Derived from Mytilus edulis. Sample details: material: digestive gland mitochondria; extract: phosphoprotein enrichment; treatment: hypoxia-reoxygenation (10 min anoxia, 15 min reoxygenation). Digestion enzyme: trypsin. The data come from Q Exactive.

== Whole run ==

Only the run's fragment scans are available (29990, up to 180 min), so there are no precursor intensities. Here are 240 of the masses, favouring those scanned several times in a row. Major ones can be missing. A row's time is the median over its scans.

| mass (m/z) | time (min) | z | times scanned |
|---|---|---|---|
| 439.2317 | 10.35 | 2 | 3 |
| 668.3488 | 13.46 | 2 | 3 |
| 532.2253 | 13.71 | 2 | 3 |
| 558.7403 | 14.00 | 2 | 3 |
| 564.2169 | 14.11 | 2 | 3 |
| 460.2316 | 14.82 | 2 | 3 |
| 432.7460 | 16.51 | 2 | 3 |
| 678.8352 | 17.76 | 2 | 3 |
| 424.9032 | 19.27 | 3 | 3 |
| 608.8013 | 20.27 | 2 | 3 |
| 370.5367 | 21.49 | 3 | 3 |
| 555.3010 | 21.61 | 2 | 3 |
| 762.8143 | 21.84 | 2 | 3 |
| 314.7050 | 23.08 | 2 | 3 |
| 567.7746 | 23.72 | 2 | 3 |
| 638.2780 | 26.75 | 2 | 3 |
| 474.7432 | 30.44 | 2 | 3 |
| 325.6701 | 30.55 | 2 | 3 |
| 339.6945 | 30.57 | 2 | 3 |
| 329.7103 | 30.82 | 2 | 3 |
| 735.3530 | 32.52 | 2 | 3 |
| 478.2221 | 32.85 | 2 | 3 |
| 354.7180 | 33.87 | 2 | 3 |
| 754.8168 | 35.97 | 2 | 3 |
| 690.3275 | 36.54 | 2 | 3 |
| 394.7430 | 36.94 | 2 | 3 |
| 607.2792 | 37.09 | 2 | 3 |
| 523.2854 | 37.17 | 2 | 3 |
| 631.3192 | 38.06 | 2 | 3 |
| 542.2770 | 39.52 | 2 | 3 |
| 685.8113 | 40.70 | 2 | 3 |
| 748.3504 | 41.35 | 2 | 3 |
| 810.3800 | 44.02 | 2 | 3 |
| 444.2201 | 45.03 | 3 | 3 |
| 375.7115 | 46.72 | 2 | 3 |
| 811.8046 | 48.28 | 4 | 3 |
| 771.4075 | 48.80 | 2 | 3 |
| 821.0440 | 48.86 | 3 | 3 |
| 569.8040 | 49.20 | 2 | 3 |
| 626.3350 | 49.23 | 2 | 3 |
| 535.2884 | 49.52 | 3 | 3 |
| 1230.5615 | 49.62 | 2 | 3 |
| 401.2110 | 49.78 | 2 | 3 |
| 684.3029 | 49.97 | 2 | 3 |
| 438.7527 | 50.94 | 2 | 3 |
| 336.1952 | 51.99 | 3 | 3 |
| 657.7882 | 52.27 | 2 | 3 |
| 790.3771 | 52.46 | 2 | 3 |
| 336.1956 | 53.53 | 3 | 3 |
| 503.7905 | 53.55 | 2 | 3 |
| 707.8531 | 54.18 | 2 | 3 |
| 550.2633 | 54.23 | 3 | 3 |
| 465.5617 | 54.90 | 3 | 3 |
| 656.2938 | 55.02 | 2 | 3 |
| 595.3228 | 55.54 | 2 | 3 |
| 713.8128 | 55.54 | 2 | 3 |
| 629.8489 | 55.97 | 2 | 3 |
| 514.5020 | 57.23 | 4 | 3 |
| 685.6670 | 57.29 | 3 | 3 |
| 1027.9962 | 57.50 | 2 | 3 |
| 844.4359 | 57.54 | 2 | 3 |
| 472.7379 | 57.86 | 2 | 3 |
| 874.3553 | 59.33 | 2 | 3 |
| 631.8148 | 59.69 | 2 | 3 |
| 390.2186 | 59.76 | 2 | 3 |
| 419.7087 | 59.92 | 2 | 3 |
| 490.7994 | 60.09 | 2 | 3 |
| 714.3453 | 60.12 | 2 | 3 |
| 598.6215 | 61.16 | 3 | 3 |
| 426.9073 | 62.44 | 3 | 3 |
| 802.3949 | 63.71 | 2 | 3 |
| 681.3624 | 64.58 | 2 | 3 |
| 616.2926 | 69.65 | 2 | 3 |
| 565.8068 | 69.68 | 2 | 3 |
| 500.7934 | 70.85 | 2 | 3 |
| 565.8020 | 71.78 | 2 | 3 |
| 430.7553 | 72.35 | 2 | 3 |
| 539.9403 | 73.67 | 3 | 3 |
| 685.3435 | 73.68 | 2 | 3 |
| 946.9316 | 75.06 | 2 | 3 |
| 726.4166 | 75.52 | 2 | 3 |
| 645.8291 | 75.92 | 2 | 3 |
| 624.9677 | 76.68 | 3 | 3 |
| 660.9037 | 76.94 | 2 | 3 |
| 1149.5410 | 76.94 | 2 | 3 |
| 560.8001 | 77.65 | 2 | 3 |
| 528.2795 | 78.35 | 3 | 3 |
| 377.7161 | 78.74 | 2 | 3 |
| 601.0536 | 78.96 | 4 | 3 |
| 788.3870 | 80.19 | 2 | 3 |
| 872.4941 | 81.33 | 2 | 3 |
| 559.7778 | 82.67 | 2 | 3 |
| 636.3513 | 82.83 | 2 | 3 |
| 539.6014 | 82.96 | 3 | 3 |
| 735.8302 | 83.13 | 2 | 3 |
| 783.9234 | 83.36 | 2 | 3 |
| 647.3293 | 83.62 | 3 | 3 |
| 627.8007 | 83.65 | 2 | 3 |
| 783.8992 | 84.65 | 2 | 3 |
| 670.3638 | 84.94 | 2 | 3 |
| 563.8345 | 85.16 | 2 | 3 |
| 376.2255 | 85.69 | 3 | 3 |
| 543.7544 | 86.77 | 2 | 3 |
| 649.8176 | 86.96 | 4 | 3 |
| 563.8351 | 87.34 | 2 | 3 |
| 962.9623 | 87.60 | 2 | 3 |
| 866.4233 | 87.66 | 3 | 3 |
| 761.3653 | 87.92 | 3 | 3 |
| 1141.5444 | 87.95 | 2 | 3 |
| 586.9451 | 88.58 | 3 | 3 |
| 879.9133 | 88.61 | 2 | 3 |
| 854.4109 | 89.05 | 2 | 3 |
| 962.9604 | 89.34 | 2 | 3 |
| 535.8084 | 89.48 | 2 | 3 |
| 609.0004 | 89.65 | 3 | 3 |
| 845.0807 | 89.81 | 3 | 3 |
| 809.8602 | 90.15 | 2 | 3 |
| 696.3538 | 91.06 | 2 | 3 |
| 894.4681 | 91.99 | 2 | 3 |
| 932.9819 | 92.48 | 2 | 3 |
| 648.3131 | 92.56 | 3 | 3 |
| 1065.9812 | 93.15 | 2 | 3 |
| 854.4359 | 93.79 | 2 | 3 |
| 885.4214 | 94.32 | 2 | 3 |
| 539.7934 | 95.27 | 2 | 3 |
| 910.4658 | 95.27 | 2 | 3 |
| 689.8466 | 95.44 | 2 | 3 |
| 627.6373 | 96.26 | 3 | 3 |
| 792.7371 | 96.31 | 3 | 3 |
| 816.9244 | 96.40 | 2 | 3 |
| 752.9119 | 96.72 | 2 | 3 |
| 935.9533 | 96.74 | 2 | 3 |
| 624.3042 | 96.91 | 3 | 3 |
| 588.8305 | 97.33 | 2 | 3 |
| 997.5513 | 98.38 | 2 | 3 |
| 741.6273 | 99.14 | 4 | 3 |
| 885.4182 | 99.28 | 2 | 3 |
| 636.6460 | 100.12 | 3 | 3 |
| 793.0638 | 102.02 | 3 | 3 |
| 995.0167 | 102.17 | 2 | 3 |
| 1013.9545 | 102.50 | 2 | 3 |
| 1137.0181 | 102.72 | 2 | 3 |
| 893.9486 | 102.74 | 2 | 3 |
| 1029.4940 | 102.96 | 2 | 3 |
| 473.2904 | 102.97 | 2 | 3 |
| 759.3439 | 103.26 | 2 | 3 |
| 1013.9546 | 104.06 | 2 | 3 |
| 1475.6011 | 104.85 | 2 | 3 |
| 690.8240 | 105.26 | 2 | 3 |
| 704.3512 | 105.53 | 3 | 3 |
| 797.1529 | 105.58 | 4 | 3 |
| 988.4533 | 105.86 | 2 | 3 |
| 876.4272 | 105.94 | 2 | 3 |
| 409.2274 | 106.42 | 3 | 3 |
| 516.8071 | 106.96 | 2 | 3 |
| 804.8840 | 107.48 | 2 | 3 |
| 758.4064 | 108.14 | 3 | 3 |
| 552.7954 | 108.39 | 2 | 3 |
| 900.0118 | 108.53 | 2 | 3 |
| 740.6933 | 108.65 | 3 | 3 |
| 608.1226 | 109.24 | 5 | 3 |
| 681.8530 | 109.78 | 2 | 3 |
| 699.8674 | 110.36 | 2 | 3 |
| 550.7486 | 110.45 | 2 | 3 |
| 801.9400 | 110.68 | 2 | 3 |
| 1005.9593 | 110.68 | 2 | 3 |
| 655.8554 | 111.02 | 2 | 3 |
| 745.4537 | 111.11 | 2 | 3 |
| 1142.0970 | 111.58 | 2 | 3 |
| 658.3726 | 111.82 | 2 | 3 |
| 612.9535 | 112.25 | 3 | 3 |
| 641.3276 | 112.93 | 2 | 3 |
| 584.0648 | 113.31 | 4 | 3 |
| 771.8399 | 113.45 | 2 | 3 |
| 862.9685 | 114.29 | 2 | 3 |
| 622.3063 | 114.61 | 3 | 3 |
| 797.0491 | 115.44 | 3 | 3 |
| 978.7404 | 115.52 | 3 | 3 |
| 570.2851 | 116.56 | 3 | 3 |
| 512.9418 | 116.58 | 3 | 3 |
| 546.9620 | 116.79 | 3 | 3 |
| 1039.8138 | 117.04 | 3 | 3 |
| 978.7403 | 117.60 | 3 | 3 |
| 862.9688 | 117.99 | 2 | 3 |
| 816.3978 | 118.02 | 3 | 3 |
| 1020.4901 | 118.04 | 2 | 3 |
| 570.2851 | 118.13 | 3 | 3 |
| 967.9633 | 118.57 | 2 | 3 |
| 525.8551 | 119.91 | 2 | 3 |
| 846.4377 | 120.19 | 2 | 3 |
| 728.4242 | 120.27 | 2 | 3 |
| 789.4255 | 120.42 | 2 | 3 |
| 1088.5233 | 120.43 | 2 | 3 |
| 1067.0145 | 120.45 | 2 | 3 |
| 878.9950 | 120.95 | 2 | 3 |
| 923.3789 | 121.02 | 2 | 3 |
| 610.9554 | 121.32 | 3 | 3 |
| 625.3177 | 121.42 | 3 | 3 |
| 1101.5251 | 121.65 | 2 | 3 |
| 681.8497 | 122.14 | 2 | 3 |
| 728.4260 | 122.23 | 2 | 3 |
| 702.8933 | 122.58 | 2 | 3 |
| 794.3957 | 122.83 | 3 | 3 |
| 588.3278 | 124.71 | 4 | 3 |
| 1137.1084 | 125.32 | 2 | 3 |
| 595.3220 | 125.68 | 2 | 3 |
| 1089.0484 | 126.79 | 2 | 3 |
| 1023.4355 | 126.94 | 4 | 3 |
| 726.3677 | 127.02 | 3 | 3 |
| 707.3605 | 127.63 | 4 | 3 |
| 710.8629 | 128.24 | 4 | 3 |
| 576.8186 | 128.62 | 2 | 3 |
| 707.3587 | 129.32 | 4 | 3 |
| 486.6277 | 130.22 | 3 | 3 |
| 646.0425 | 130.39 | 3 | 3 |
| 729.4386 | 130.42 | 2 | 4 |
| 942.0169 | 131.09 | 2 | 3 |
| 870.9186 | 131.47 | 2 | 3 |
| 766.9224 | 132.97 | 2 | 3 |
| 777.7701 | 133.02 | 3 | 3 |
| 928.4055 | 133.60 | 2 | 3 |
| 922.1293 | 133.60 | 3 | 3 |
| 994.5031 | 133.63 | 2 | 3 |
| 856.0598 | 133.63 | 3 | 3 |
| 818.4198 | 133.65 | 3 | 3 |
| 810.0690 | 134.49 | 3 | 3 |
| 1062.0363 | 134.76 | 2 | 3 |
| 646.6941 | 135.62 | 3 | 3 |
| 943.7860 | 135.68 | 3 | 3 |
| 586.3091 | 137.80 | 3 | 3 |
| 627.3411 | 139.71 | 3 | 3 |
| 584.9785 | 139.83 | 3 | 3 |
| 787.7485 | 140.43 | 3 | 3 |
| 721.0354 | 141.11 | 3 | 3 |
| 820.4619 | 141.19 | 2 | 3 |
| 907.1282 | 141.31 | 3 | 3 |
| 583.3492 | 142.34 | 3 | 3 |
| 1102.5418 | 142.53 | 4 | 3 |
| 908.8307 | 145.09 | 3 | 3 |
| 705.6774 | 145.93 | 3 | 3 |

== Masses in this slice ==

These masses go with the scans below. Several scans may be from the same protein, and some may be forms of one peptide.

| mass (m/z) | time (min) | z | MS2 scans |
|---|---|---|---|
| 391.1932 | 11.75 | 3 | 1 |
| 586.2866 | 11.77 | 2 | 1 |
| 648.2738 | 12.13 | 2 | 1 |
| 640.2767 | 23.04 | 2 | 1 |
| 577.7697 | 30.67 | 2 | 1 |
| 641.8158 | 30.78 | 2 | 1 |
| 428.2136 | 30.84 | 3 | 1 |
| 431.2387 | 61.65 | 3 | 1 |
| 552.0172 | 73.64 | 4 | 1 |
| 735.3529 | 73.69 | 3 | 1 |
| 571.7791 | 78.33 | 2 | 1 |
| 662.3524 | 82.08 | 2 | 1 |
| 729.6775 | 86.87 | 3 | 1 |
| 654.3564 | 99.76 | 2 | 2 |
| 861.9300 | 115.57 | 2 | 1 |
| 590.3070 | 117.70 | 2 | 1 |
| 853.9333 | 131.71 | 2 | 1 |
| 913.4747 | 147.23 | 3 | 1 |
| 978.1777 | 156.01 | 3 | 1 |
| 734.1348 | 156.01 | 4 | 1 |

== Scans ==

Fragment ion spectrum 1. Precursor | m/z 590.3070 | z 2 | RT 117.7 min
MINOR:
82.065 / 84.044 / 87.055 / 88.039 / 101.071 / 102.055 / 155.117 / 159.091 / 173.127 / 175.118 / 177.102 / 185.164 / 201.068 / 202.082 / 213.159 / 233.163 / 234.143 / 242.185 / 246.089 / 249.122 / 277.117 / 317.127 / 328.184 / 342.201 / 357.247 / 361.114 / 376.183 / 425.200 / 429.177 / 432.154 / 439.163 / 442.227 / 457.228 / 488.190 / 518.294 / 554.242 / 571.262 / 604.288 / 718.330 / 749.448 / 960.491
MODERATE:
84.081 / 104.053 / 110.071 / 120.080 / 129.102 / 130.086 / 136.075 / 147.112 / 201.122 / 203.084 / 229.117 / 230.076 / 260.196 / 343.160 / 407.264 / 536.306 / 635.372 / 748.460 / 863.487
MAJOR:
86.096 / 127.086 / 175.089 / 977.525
Hits: {"AMNDLVEFLK": 0.99}
Protein: Alpha/beta hydrolase fold-3 domain-containing protein (MEDL_12315, A0A8S3QRD0)
Peak identities: imm. E-H2O = 84.044; imm. K-NH3 = 84.081; imm. L/I = 86.096; imm. N = 87.055; imm. D = 88.039; imm. E = 102.055; imm. M = 104.053; imm. F = 120.080; y1-H2O = 129.102; y1-NH3 = 130.086; y1 = 147.112; a2 = 175.089; int. LV-CO = 185.164; int. DL-CO = 201.122; int. ND-CO = 202.082; b2 = 203.084; int. LV = 213.159; int. DL = 229.117; int. ND = 230.076; y2-H2O = 242.185; int. MN = 246.089; int. EF-CO = 249.122; y2 = 260.196; int. EF = 277.117; b3 = 317.127; int. DLV = 328.184; int. LVE = 342.201; int. NDL = 343.160; int. MND = 361.114; int. VEF = 376.183; y3 = 407.264; b4 = 432.154; int. NDLV = 442.227; int. DLVE = 457.228; y4-H2O = 518.294; y4 = 536.306; y5 = 635.372; y6 = 748.460; y7 = 863.487; y8-NH3 = 960.491; y8 = 977.525

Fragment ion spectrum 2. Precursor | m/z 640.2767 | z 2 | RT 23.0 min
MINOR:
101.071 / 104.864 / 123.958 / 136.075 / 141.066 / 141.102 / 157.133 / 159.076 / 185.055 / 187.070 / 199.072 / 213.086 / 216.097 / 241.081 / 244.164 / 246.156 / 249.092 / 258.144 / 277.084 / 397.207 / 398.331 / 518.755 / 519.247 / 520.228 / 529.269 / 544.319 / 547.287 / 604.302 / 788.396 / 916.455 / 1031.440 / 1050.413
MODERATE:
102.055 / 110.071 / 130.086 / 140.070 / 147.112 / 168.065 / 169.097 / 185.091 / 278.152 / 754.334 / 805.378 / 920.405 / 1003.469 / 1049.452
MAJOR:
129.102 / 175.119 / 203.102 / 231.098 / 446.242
Hits: {"TEEDSNGTPAMK": 0.99}
Protein: FERMT2 (MEDL_4522, A0A8S3PYD6)
Peak identities: imm. E = 102.055; y1-H2O = 129.102; y1-NH3 = 130.086; int. GT-H2O = 141.066; int. PA-CO = 141.102; y1 = 147.112; int. GT = 159.076; int. PA = 169.097; a2 = 203.102; b2-H2O = 213.086; b2 = 231.098; y2 = 278.152; y4 = 446.242; y5 = 547.287; y6 = 604.302; y8 = 805.378; y9 = 920.405; y10-H2O = 1031.440; y10 = 1049.452

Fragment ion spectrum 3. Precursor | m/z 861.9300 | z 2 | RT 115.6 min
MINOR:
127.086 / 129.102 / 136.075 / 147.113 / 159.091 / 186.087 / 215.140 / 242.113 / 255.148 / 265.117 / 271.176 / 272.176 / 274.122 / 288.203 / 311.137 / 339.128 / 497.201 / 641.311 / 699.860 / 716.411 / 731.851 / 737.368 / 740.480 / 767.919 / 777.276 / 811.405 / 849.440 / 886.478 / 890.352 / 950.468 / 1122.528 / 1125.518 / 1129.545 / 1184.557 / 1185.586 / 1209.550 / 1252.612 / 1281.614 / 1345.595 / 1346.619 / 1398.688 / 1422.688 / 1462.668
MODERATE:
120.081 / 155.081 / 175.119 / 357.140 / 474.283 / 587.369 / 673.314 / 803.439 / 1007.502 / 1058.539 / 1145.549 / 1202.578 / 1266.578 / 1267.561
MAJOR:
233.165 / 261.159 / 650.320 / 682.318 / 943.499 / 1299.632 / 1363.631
Hits: {"LFVPGSDGM[Oxidation]SEIWLR": 0.99}
Protein: FERMT2 (MEDL_4522, A0A8S3PYD6)
Peak identities: imm. F = 120.081; int. PG-CO = 127.086; int. PG = 155.081; imm. W = 159.091; y1 = 175.119; a2 = 233.165; int. PGS = 242.113; b2 = 261.159; y2-NH3 = 271.176; y2 = 288.203; int. PGSD = 357.140; y3 = 474.283; y4 = 587.369; y12-CH4SO++ = 650.320; y12-H2O++ = 673.314; y12++ = 682.318; y5 = 716.411; y13++ = 731.851; y6 = 803.439; y7-CH4SO = 886.478; y8-CH4SO = 943.499; y7 = 950.468; y8 = 1007.502; y9 = 1122.528; b12-CH4SO = 1185.586; y11-CH4SO = 1202.578; y10 = 1209.550; y11 = 1266.578; y12-CH4SO = 1299.632; y12-NH3 = 1346.619; y12 = 1363.631

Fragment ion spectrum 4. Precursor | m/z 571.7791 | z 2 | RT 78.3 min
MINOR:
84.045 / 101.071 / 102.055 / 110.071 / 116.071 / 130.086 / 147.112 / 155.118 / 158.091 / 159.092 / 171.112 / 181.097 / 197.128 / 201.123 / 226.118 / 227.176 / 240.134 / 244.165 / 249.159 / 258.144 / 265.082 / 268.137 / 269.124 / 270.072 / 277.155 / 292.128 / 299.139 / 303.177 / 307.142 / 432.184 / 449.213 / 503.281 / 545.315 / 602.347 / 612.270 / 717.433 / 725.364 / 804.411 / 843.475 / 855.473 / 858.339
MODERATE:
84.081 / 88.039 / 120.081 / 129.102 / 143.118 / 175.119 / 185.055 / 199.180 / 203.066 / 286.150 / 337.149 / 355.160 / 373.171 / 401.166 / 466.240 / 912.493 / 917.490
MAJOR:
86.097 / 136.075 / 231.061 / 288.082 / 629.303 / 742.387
Hits: {"DDGLIYYQR": 0.99}
Protein: Alpha/beta hydrolase fold-3 domain-containing protein (MEDL_12315, A0A8S3QRD0)
Peak identities: imm. Q-NH3 = 84.045; imm. L/I = 86.097; a1 = 88.039; imm. Q = 101.071; imm. Y = 136.075; int. GL-CO = 143.118; y1-NH3 = 158.091; int. GL = 171.112; y1 = 175.119; int. LI-CO = 199.180; a2 = 203.066; int. LI = 227.176; b2 = 231.061; int. IY-CO = 249.159; b3-H2O = 270.072; int. IY = 277.155; y2-NH3 = 286.150; b3 = 288.082; int. YQ = 292.128; y2 = 303.177; a4 = 373.171; b4 = 401.166; y3-NH3 = 449.213; y3 = 466.240; y4 = 629.303; y5-NH3 = 725.364; y5 = 742.387; y6 = 855.473; y7 = 912.493

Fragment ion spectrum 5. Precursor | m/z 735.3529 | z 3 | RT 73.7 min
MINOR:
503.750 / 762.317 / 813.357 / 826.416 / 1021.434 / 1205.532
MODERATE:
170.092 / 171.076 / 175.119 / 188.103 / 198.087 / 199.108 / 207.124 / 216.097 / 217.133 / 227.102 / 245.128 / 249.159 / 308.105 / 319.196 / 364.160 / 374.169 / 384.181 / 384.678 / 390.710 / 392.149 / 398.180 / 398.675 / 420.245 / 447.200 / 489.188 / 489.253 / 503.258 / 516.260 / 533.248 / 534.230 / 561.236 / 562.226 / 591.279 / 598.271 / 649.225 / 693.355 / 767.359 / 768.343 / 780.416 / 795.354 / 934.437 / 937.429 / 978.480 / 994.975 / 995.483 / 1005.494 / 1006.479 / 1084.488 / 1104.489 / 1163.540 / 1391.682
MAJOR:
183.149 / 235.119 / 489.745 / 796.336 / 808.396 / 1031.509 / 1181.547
Hits: {"QSPEHPHPIPFEDC[Carbamidomethyl]LTATK": 0.99}
Protein: Alpha/beta hydrolase fold-3 domain-containing protein (MEDL_12315, A0A8S3QRD0)
Peak identities: a2 = 188.103; b2-H2O = 198.087; int. PE-CO = 199.108; int. HP-CO = 207.124; b2 = 216.097; int. PF-CO = 217.133; int. PE = 227.102; int. HP = 235.119; int. PF = 245.128; y3 = 319.196; int. PEH = 364.160; int. PFE = 374.169; b7-H2O++ = 398.180; b7-NH3++ = 398.675; y4 = 420.245; b8-NH3++ = 447.200; y9-NH3++ = 534.230; b5-H2O = 561.236; b5-NH3 = 562.226; y10++ = 591.279; int. PEHPH = 598.271; int. PFEDC[Carbamidomethyl] = 649.225; y6 = 693.355; b7-H2O = 795.354; b7-NH3 = 796.336; y7 = 808.396; b7 = 813.357; y8 = 937.429; y17++ = 994.975; y17++ M+1 = 995.483; b9-H2O = 1005.494; b9-NH3 = 1006.479; y9 = 1084.488; y10-H2O = 1163.540; y10 = 1181.547; y12 = 1391.682

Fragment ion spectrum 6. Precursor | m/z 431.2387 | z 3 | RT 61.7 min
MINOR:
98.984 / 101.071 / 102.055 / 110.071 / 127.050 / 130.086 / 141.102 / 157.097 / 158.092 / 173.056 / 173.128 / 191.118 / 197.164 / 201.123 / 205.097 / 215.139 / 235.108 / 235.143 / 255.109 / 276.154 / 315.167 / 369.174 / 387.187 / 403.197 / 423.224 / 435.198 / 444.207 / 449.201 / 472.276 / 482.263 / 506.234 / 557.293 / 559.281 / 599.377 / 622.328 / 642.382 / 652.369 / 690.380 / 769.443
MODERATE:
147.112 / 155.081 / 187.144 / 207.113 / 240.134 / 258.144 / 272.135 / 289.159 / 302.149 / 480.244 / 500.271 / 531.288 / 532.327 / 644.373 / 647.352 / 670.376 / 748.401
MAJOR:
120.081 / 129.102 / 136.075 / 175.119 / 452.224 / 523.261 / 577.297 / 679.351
Hits: {"KEEILGVAYNR": 0.99}
Protein: FERMT2 (MEDL_4522, A0A8S3PYD6)
Peak identities: imm. E = 102.055; int. GV-CO = 129.102; imm. Y = 136.075; int. GV = 157.097; y1-NH3 = 158.092; y1 = 175.119; int. AY-CO = 207.113; int. AY = 235.108; b2-H2O = 240.134; b2 = 258.144; y2-NH3 = 272.135; y2 = 289.159; b3-H2O = 369.174; b3 = 387.187; y3-NH3 = 435.198; y3 = 452.224; a4 = 472.276; b4-H2O = 482.263; b4 = 500.271; y4-NH3 = 506.234; y4 = 523.261; y5 = 622.328; a6 = 642.382; b6-H2O = 652.369; b6 = 670.376; y6 = 679.351; b7 = 769.443

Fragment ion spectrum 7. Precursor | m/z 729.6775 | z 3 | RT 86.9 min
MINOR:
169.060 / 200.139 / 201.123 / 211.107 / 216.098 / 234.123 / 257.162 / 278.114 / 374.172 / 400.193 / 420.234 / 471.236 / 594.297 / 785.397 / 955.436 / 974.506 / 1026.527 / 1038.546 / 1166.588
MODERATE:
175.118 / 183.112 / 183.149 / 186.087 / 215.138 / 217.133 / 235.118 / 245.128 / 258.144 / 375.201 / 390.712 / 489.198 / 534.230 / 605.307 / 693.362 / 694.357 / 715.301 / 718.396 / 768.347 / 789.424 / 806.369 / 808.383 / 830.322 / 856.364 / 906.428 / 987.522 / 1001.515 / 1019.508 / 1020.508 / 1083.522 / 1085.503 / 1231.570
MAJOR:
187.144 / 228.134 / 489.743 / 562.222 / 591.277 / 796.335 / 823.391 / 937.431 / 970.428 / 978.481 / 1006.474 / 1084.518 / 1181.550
Compared with scan 5, the neutral mass is about 17.03 Da lighter. Recurring here: scan 5's y6, y7, y8, y10 and y10++. Shifted by that mass: that scan's b7 to 796.335.
Hits: {"[Gln->pyro-Glu]-QSPEHPHPIPFEDC[Carbamidomethyl]LTATK": 0.90}
Protein: Alpha/beta hydrolase fold-3 domain-containing protein (MEDL_12315, A0A8S3QRD0)
Peak identities: b3-H2O = 278.114; int. PFE = 374.172; int. PFED = 489.198; y9-NH3++ = 534.230; b5 = 562.222; y10++ = 591.277; y6 = 693.362; b7 = 796.335; y7 = 808.383; y8 = 937.431; b17++ = 970.428; a9 = 978.481; b9 = 1006.474; y9 = 1084.518; b10-H2O = 1085.503; y10 = 1181.550

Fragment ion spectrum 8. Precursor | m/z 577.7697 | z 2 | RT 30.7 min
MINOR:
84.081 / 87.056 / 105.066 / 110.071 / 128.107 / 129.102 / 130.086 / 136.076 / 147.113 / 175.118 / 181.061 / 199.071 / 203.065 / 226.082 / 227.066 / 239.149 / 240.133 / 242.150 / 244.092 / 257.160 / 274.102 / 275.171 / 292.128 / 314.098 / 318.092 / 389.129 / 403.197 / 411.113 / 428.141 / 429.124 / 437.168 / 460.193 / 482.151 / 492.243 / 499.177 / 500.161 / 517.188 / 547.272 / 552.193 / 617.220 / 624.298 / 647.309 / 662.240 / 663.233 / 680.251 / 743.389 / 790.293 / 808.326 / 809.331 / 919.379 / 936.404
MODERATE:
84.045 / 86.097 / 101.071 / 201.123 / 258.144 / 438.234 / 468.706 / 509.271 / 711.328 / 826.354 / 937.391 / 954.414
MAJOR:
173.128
Hits: {"SIQDSDAYQK": 0.99}
Protein: Tumor protein D54 (MEDL_47213, A0A8S3TTF4)
Peak identities: imm. Q-NH3 = 84.045; imm. K-NH3 = 84.081; imm. L/I = 86.097; imm. Q = 101.071; y1-H2O = 129.102; y1-NH3 = 130.086; imm. Y = 136.076; y1 = 147.113; a2 = 173.128; b2 = 201.123; int. DS = 203.065; int. IQ = 242.150; int. QD = 244.092; y2-H2O = 257.160; y2-NH3 = 258.144; int. SDA = 274.102; y2 = 275.171; int. YQ = 292.128; int. DSD = 318.092; int. DSDA = 389.129; int. SDAY = 437.168; y3 = 438.234; y8-H2O++ = 468.706; y4-NH3 = 492.243; y4 = 509.271; y5 = 624.298; y6 = 711.328; y7-NH3 = 809.331; y7 = 826.354; y8-H2O = 936.404; y8-NH3 = 937.391; y8 = 954.414

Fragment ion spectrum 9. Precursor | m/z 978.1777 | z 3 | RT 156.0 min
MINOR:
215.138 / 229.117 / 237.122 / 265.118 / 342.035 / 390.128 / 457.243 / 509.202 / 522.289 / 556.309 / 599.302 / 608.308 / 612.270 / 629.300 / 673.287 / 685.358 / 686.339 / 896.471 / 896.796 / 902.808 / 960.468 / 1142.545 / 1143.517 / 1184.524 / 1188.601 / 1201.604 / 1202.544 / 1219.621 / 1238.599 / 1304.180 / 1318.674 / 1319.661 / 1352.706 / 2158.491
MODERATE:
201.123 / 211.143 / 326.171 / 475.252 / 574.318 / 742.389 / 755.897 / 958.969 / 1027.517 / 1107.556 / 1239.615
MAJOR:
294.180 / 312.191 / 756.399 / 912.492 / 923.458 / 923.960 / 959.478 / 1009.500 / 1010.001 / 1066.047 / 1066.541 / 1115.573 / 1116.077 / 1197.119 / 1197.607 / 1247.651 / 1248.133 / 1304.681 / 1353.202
Relative to scan 4, this peptide measures about 1789.97 Da heavier. Shared peaks include scan 4's y4, y5 and y7.
Hits: {"DLPLTYVLTAGYDVLRDDGLIYYQR": 0.99}
Protein: Alpha/beta hydrolase fold-3 domain-containing protein (MEDL_12315, A0A8S3QRD0)
Peak identities: a2 = 201.123; b2 = 229.117; int. PLT-H2O = 294.180; int. PLT = 312.191; b3 = 326.171; int. PLTY = 475.252; b5-H2O = 522.289; int. PLTYV = 574.318; y4-NH3 = 612.270; y4 = 629.300; b6-H2O = 685.358; y5 = 742.389; y12++ = 755.897; y12++ M+1 = 756.399; y7 = 912.492; y15++ = 923.458; y15++ M+1 = 923.960; y16++ = 958.969; y16++ M+1 = 959.478; y17++ = 1009.500; y17++ M+1 = 1010.001; y8 = 1027.517; y18++ = 1066.047; y18++ M+1 = 1066.541; y19++ = 1115.573; y19++ M+1 = 1116.077; y9 = 1142.545; y20-NH3++ = 1188.601; y20++ = 1197.119; y21++ = 1247.651; y22++ = 1304.180; y23++ = 1352.706

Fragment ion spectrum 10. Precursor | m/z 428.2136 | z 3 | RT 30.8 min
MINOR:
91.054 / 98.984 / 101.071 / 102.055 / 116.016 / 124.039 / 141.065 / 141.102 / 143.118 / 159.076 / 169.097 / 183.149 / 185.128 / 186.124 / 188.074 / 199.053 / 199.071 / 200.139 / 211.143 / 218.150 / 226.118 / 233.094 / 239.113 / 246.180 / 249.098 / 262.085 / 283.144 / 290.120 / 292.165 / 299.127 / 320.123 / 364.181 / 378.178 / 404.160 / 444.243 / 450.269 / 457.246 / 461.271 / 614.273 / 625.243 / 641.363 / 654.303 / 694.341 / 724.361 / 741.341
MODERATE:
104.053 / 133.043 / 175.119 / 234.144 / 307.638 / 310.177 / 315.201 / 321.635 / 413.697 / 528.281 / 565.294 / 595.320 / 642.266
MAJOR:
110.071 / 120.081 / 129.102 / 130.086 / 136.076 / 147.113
Hits: {"C[Carbamidomethyl]KDTHIAFYK": 0.99}
Protein: FERMT2 (MEDL_4522, A0A8S3PYD6)
Peak identities: imm. H = 110.071; imm. F = 120.081; y1-H2O = 129.102; y1-NH3 = 130.086; a1 = 133.043; imm. Y = 136.076; y1 = 147.113; int. IA = 185.128; int. TH = 239.113; y2-H2O = 292.165; y2 = 310.177; b5++ = 321.635; b6++ = 378.178; b3 = 404.160; b7++ = 413.697; y3 = 457.246; y4 = 528.281; a5 = 614.273; b5-NH3 = 625.243; y5 = 641.363; b5 = 642.266

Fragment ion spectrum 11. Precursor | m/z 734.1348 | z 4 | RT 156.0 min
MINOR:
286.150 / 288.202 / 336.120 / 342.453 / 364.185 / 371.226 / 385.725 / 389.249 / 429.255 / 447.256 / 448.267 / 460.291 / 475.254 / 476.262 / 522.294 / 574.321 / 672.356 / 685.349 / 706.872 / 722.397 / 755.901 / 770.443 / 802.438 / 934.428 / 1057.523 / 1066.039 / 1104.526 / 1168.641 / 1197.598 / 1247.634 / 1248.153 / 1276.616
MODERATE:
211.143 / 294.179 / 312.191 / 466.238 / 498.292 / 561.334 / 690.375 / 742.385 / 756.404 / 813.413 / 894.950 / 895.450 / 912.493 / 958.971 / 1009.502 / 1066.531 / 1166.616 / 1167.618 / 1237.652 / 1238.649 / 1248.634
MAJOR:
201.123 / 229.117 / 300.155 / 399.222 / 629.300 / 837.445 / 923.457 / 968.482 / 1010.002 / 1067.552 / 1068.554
Hits: {"DLPLTYVLTAGYDVLRDDGLIYYQR picked at isotope +1": 0.99}
Protein: Alpha/beta hydrolase fold-3 domain-containing protein (MEDL_12315, A0A8S3QRD0)
Peak identities: a2 = 201.123; b2 = 229.117; y2-NH3 = 286.150; int. PLT-H2O = 294.179; int. PLT = 312.191; int. GYD = 336.120; int. TYV = 364.185; int. DGLI = 399.222; int. GLIY = 447.256; y3 = 466.238; int. PLTY = 475.254; b5-H2O = 522.294; int. PLTYV = 574.321; y4 = 629.300; b6-H2O = 685.349; y5 = 742.385; y12++ = 755.901; y12++ M+1 = 756.404; b7 = 802.438; y13++ = 813.413; y14++ = 894.950; y14++ M+1 = 895.450; y7 = 912.493; y15++ = 923.457; y16++ = 958.971; y17++ = 1009.502; y17++ M+1 = 1010.002; y18-NH3++ = 1057.523; y18++ = 1066.039; y21++ = 1247.634

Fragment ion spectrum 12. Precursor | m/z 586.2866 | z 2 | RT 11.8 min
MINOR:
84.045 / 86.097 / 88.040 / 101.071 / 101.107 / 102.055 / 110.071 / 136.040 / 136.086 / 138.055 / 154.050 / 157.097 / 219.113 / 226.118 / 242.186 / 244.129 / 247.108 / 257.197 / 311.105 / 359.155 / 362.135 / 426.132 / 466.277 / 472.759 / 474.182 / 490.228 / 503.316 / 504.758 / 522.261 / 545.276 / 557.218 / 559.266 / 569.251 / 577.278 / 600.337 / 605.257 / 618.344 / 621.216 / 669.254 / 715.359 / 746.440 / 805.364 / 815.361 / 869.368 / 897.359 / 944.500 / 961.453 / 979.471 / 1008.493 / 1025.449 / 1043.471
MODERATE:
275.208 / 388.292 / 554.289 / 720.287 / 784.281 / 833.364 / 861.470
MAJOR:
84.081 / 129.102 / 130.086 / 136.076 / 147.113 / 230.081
Hits: {"YM[Oxidation]DKDDLKK": 0.99}
Protein: FERMT2 (MEDL_4522, A0A8S3PYD6)
Peak identities: imm. K-NH3 = 84.081; imm. L/I = 86.097; imm. D = 88.040; imm. K = 101.107; y1-H2O = 129.102; y1-NH3 = 130.086; imm. Y = 136.076; y1 = 147.113; b2-CH4SO = 247.108; y2-H2O = 257.197; y2 = 275.208; b2 = 311.105; int. DKD = 359.155; b3-CH4SO = 362.135; y3 = 388.292; b3 = 426.132; int. DKDD = 474.182; b4-CH4SO = 490.228; y4 = 503.316; y8++ = 504.758; prec-CH4SO++ = 554.289; prec-H2O++ = 577.278; y5-H2O = 600.337; b5-CH4SO = 605.257; y5 = 618.344; b5 = 669.254; b6-CH4SO = 720.287; y6 = 746.440; b6 = 784.281; b7-CH4SO = 833.364; y7 = 861.470; a7 = 869.368; b7 = 897.359; y8-CH4SO = 944.500; y8 = 1008.493; b8 = 1025.449

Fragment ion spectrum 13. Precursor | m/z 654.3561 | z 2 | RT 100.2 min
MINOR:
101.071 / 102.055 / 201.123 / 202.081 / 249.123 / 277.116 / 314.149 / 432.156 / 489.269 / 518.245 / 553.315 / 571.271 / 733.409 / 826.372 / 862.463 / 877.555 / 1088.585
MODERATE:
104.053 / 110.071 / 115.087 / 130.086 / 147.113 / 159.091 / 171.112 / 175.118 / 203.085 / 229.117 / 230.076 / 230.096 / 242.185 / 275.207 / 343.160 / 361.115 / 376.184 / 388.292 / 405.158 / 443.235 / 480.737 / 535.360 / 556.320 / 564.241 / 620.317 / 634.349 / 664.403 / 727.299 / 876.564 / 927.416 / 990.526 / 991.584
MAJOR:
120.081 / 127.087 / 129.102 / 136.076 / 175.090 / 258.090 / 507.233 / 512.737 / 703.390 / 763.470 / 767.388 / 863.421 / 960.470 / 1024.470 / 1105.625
Relative to scan 1, the neutral mass is about 128.10 Da heavier. The peaks in common include that scan's b2, b4 and y1. Moved by the same mass: scan 1's y2 to 388.292 (y3 here), y3 to 535.360 (y4 here), y4 to 664.403 (y5 here), y5 to 763.470 (y6 here), y6 to 876.564 (y7 here).
Hits: {"AMNDLVEFLKK": 0.99}
Protein: Alpha/beta hydrolase fold-3 domain-containing protein (MEDL_12315, A0A8S3QRD0)
Peak identities: imm. E = 102.055; imm. M = 104.053; imm. F = 120.081; y1-H2O = 129.102; y1-NH3 = 130.086; y1 = 147.113; a2 = 175.090; b2 = 203.085; y2 = 275.207; int. NDL = 343.160; int. MND = 361.115; int. VEF = 376.184; y3 = 388.292; b4 = 432.156; int. LVEF = 489.269; y4 = 535.360; y9++ = 553.315; y5 = 664.403; y6 = 763.470; y7 = 876.564; y8 = 991.584; y9 = 1105.625

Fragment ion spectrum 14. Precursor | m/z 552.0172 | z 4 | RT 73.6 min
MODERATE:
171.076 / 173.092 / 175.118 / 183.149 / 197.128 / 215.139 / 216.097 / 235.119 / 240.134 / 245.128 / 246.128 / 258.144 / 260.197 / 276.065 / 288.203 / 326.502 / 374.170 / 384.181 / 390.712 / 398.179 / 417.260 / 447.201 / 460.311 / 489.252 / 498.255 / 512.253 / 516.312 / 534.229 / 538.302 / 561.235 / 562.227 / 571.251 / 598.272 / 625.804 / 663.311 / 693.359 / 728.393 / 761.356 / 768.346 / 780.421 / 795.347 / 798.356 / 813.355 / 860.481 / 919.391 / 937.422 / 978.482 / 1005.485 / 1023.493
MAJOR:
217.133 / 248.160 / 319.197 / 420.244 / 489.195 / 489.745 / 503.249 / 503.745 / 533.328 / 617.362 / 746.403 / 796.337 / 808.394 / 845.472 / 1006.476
Hits: {"QSPEHPHPIPFEDC[Carbamidomethyl]LTATK picked at isotope +1": 0.99}
Protein: Alpha/beta hydrolase fold-3 domain-containing protein (MEDL_12315, A0A8S3QRD0)
Peak identities: int. TA = 173.092; int. LT-H2O = 197.128; int. LT = 215.139; b2 = 216.097; int. PF-CO = 217.133; int. HP = 235.119; int. PF = 245.128; y2 = 248.160; int. DC[Carbamidomethyl] = 276.065; y3 = 319.197; int. PFE = 374.170; b7-H2O++ = 398.179; y4 = 420.244; b8-NH3++ = 447.201; int. PFED = 489.195; b9-H2O++ = 503.249; b9++ = 512.253; y5 = 533.328; b5-H2O = 561.235; b5-NH3 = 562.227; int. PEHPH = 598.272; b11-NH3++ = 625.804; y6 = 693.359; b7-H2O = 795.347; b7-NH3 = 796.337; b7 = 813.355; y8 = 937.422; b9-H2O = 1005.485; b9-NH3 = 1006.476; b9 = 1023.493

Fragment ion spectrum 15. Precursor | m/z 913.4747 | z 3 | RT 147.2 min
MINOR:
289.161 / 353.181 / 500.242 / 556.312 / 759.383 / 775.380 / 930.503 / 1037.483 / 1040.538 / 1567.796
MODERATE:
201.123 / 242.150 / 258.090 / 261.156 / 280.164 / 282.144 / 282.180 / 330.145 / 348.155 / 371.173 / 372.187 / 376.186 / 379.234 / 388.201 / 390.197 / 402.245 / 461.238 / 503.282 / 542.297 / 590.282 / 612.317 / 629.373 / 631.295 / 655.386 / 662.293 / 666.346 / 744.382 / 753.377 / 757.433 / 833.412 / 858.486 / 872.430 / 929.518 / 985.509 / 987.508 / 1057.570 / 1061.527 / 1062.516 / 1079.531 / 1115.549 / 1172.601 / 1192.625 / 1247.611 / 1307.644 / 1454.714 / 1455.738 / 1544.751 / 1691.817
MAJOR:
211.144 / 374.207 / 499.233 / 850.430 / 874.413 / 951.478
Hits: {"ISVPIYPC[Carbamidomethyl]LQLFDLQTPSYIENK": 0.99}
Protein: Alpha/beta hydrolase fold-3 domain-containing protein (MEDL_12315, A0A8S3QRD0)
Peak identities: b2 = 201.123; int. PI = 211.144; int. LQ = 242.150; int. PC[Carbamidomethyl] = 258.090; y2 = 261.156; b3-H2O = 282.180; int. PSY-H2O = 330.145; int. PSY = 348.155; int. PC[Carbamidomethyl]L = 371.173; y3-H2O = 372.187; int. PIY = 374.207; int. LFD = 376.186; b4-H2O = 379.234; y3 = 390.197; int. PSYI = 461.238; int. PC[Carbamidomethyl]LQ = 499.233; y4 = 503.282; int. PSYIE = 590.282; int. PC[Carbamidomethyl]LQL = 612.317; b6-H2O = 655.386; y5 = 666.346; y6 = 753.377; int. PC[Carbamidomethyl]LQLF = 759.383; y7-NH3 = 833.412; y7 = 850.430; y8 = 951.478; y9-H2O = 1061.527; y9-NH3 = 1062.516; y9 = 1079.531; y10 = 1192.625; y11 = 1307.644; y12 = 1454.714; y13 = 1567.796

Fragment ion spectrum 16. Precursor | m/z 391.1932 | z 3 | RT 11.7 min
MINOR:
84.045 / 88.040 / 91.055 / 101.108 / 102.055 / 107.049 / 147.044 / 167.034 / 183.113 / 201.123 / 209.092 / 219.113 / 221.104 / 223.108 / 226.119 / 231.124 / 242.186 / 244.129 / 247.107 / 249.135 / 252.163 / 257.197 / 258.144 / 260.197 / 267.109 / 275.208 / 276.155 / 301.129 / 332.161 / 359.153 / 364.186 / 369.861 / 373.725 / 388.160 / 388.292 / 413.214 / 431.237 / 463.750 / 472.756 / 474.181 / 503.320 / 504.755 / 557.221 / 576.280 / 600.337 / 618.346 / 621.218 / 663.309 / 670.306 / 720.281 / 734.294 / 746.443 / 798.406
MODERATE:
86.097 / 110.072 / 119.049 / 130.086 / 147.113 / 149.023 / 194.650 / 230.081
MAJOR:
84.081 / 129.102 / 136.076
The same neutral mass as scan 12, in a different charge state and at about the same time. Shared peaks include scan 12's y1, y2, y3, y4, y5, y6 and y8++.
Hits: {"YM[Oxidation]DKDDLKK": 0.99}
Protein: FERMT2 (MEDL_4522, A0A8S3PYD6)
Peak identities: imm. K-NH3 = 84.081; imm. L/I = 86.097; imm. D = 88.040; imm. K = 101.108; y1-H2O = 129.102; y1-NH3 = 130.086; imm. Y = 136.076; y1 = 147.113; y3++ = 194.650; b2-CH4SO = 247.107; y4++ = 252.163; y2-H2O = 257.197; y2 = 275.208; int. DKD = 359.153; prec-CH4SO+++ = 369.861; y6++ = 373.725; y3 = 388.292; y7++ = 431.237; y8-CH4SO++ = 472.756; int. DKDD = 474.181; y4 = 503.320; y8++ = 504.755; y5-H2O = 600.337; y5 = 618.346; b6-CH4SO = 720.281; y6 = 746.443

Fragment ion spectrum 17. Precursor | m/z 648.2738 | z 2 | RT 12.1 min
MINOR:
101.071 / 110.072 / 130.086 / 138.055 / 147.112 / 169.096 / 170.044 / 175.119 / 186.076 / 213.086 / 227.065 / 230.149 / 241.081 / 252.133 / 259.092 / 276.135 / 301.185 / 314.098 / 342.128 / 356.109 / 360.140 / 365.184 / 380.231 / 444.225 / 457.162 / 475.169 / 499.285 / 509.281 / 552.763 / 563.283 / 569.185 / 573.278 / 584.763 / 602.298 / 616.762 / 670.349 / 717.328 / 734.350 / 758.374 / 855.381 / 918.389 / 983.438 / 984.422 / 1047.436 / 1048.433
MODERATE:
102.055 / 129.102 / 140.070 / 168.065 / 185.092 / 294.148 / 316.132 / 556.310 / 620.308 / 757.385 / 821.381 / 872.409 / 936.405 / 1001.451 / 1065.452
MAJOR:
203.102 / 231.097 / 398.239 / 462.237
Compared with scan 2, this peptide measures about 15.99 Da heavier. Recurring here: that scan's b2 and y1. Moved by the same mass: scan 2's y2 to 294.148, y4 to 462.237, y5 to 563.283, y6 to 620.308, y8 to 821.381.
Hits: {"TEEDSNGTPAM[Oxidation]K": 0.99}
Protein: FERMT2 (MEDL_4522, A0A8S3PYD6)
Peak identities: imm. E = 102.055; y1-H2O = 129.102; y1-NH3 = 130.086; y1 = 147.112; int. PA = 169.096; a2 = 203.102; b2-H2O = 213.086; y2-CH4SO = 230.149; b2 = 231.097; int. EE-H2O = 241.081; int. EE = 259.092; y2-H2O = 276.135; y2 = 294.148; y3-CH4SO = 301.185; int. PAM[Oxidation] = 316.132; b3-H2O = 342.128; b3 = 360.140; y3 = 365.184; y4-CH4SO = 398.239; y4-H2O = 444.225; y4 = 462.237; b4 = 475.169; y5-CH4SO = 499.285; y6-CH4SO = 556.310; y5 = 563.283; y6-H2O = 602.298; y6 = 620.308; y7-CH4SO = 670.349; y7-NH3 = 717.328; y7 = 734.350; y8-CH4SO = 757.385; y8 = 821.381; y9-CH4SO = 872.409; y9-H2O = 918.389; y9 = 936.405; y10-CH4SO = 1001.451; y10-H2O = 1047.436; y10-NH3 = 1048.433; y10 = 1065.452

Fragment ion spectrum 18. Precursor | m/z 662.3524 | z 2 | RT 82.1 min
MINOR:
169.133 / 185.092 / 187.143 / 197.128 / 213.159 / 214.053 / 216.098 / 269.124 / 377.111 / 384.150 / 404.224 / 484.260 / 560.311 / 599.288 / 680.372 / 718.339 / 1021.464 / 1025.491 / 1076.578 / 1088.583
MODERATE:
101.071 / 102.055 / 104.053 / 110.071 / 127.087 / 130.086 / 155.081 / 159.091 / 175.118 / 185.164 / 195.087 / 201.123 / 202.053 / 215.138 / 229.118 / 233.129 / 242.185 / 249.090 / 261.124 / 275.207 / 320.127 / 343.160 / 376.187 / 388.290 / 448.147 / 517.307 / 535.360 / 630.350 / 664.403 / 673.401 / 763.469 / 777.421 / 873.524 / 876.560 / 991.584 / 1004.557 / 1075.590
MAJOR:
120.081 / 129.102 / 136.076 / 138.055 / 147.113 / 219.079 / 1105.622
Against scan 13, this peptide measures about 15.99 Da heavier. Recurring here: that scan's y2, y3, y4, y5, y6, y7, y8 and y9. Moved by the same mass: that scan's b2 to 219.079, b4 to 448.147.
Hits: {"AM[Oxidation]NDLVEFLKK": 0.99}
Protein: Alpha/beta hydrolase fold-3 domain-containing protein (MEDL_12315, A0A8S3QRD0)
Peak identities: imm. E = 102.055; imm. M = 104.053; imm. F = 120.081; y1-H2O = 129.102; y1-NH3 = 130.086; y1 = 147.113; b2-CH4SO = 155.081; b2 = 219.079; b3-CH4SO = 269.124; y2 = 275.207; int. NDL = 343.160; int. VEF = 376.187; int. M[Oxidation]ND = 377.111; b4-CH4SO = 384.150; y3 = 388.290; b4 = 448.147; y4 = 535.360; prec-CH4SO++ = 630.350; y5 = 664.403; y6 = 763.469; y7 = 876.560; y8 = 991.584; y9 = 1105.622

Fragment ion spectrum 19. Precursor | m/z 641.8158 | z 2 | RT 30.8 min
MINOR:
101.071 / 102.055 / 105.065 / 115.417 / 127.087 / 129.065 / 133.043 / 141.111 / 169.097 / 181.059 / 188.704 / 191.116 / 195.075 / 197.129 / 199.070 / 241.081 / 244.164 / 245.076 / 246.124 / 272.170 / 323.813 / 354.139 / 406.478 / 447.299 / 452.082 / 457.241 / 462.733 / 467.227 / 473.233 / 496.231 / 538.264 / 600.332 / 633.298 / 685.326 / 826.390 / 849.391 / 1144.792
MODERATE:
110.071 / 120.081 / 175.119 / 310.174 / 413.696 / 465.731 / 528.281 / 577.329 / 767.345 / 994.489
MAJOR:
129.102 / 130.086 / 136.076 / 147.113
The same neutral mass as scan 10, in a different charge state and at about the same time. Shared peaks include that scan's b7++, y1, y2, y3 and y4.
Hits: {"C[Carbamidomethyl]KDTHIAFYK": 0.98}
Protein: FERMT2 (MEDL_4522, A0A8S3PYD6)
Peak identities: imm. H = 110.071; imm. F = 120.081; y1-H2O = 129.102; y1-NH3 = 130.086; a1 = 133.043; imm. Y = 136.076; y1 = 147.113; y2 = 310.174; int. DTH = 354.139; b7++ = 413.696; y3 = 457.241; int. DTHI = 467.227; y4 = 528.281; prec-NH3++ = 633.298; b7 = 826.390; y8 = 994.489

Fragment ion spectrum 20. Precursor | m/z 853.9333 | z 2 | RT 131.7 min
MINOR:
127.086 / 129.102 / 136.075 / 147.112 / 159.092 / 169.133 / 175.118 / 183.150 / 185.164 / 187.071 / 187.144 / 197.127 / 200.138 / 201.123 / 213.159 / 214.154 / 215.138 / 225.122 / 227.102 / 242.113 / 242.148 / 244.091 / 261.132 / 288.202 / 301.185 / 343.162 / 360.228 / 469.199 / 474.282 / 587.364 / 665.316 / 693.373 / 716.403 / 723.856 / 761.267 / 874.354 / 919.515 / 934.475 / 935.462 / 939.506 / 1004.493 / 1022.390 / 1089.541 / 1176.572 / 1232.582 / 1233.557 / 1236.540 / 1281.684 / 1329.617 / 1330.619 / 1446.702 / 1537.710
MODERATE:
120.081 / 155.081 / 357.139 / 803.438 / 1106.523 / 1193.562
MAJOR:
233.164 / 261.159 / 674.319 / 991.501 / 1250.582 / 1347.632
Relative to scan 3, the neutral mass is about 15.99 Da lighter. Recurring here: that scan's b2, y1, y2, y3, y4, y5 and y6. Shifted by that mass: that scan's y7 to 934.475, y8 to 991.501, y9 to 1106.523, y10 to 1193.562, y11 to 1250.582.
Hits: {"LFVPGSDGMSEIWLR": 0.99}
Protein: FERMT2 (MEDL_4522, A0A8S3PYD6)
Peak identities: imm. F = 120.081; int. PG-CO = 127.086; int. PG = 155.081; imm. W = 159.092; int. VP-CO = 169.133; y1 = 175.118; int. VP = 197.127; a2 = 233.164; int. PGS = 242.113; b2 = 261.159; y2 = 288.202; int. PGSD = 357.139; b3 = 360.228; y3 = 474.282; y4 = 587.364; y12-H2O++ = 665.316; y12++ = 674.319; y5 = 716.403; y13++ = 723.856; y6 = 803.438; y7 = 934.475; y8 = 991.501; y9 = 1106.523; y10 = 1193.562; y11-H2O = 1232.582; y11-NH3 = 1233.557; y11 = 1250.582; y12-H2O = 1329.617; y12-NH3 = 1330.619; y12 = 1347.632; y13 = 1446.702

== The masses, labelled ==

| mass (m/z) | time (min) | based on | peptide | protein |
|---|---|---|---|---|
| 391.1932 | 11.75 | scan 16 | YM[Oxidation]DKDDLKK | FERMT2 (A0A8S3PYD6) |
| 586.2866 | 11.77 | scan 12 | YM[Oxidation]DKDDLKK | FERMT2 (A0A8S3PYD6) |
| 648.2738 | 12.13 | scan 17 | TEEDSNGTPAM[Oxidation]K | FERMT2 (A0A8S3PYD6) |
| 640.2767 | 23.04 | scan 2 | TEEDSNGTPAMK | FERMT2 (A0A8S3PYD6) |
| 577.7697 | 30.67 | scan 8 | SIQDSDAYQK | Tumor protein D54 (A0A8S3TTF4) |
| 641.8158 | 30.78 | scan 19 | C[Carbamidomethyl]KDTHIAFYK | FERMT2 (A0A8S3PYD6) |
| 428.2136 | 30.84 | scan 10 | C[Carbamidomethyl]KDTHIAFYK | FERMT2 (A0A8S3PYD6) |
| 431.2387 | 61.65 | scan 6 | KEEILGVAYNR | FERMT2 (A0A8S3PYD6) |
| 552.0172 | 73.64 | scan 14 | QSPEHPHPIPFEDC[Carbamidomethyl]LTATK picked at isotope +1 | Alpha/beta hydrolase fold-3 domain-containing protein (A0A8S3QRD0) |
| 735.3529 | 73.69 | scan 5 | QSPEHPHPIPFEDC[Carbamidomethyl]LTATK | Alpha/beta hydrolase fold-3 domain-containing protein (A0A8S3QRD0) |
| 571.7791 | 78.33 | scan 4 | DDGLIYYQR | Alpha/beta hydrolase fold-3 domain-containing protein (A0A8S3QRD0) |
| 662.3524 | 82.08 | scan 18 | AM[Oxidation]NDLVEFLKK | Alpha/beta hydrolase fold-3 domain-containing protein (A0A8S3QRD0) |
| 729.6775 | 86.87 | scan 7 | [Gln->pyro-Glu]-QSPEHPHPIPFEDC[Carbamidomethyl]LTATK | Alpha/beta hydrolase fold-3 domain-containing protein (A0A8S3QRD0) |
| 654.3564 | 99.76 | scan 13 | AMNDLVEFLKK | Alpha/beta hydrolase fold-3 domain-containing protein (A0A8S3QRD0) |
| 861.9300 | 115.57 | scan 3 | LFVPGSDGM[Oxidation]SEIWLR | FERMT2 (A0A8S3PYD6) |
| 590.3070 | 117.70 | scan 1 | AMNDLVEFLK | Alpha/beta hydrolase fold-3 domain-containing protein (A0A8S3QRD0) |
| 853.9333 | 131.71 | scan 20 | LFVPGSDGMSEIWLR | FERMT2 (A0A8S3PYD6) |
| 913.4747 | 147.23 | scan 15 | ISVPIYPC[Carbamidomethyl]LQLFDLQTPSYIENK | Alpha/beta hydrolase fold-3 domain-containing protein (A0A8S3QRD0) |
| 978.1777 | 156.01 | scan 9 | DLPLTYVLTAGYDVLRDDGLIYYQR | Alpha/beta hydrolase fold-3 domain-containing protein (A0A8S3QRD0) |
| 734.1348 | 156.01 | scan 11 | DLPLTYVLTAGYDVLRDDGLIYYQR picked at isotope +1 | Alpha/beta hydrolase fold-3 domain-containing protein (A0A8S3QRD0) |

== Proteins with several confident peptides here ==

- Scans 1, 4, 5, 7, 9, 11, 13, 14, 15 and 18: 6 peptides of Alpha/beta hydrolase fold-3 domain-containing protein (MEDL_12315, A0A8S3QRD0). These scans cover residues 190-208, 249-271, 374-398 and 434-444 of its 446 residues.
- Scans 2, 3, 6, 10, 12, 16, 17, 19 and 20: 5 peptides of FERMT2 (MEDL_4522, A0A8S3PYD6). These scans cover residues 132-140, 419-440, 463-477 and 575-585 of its 672 residues.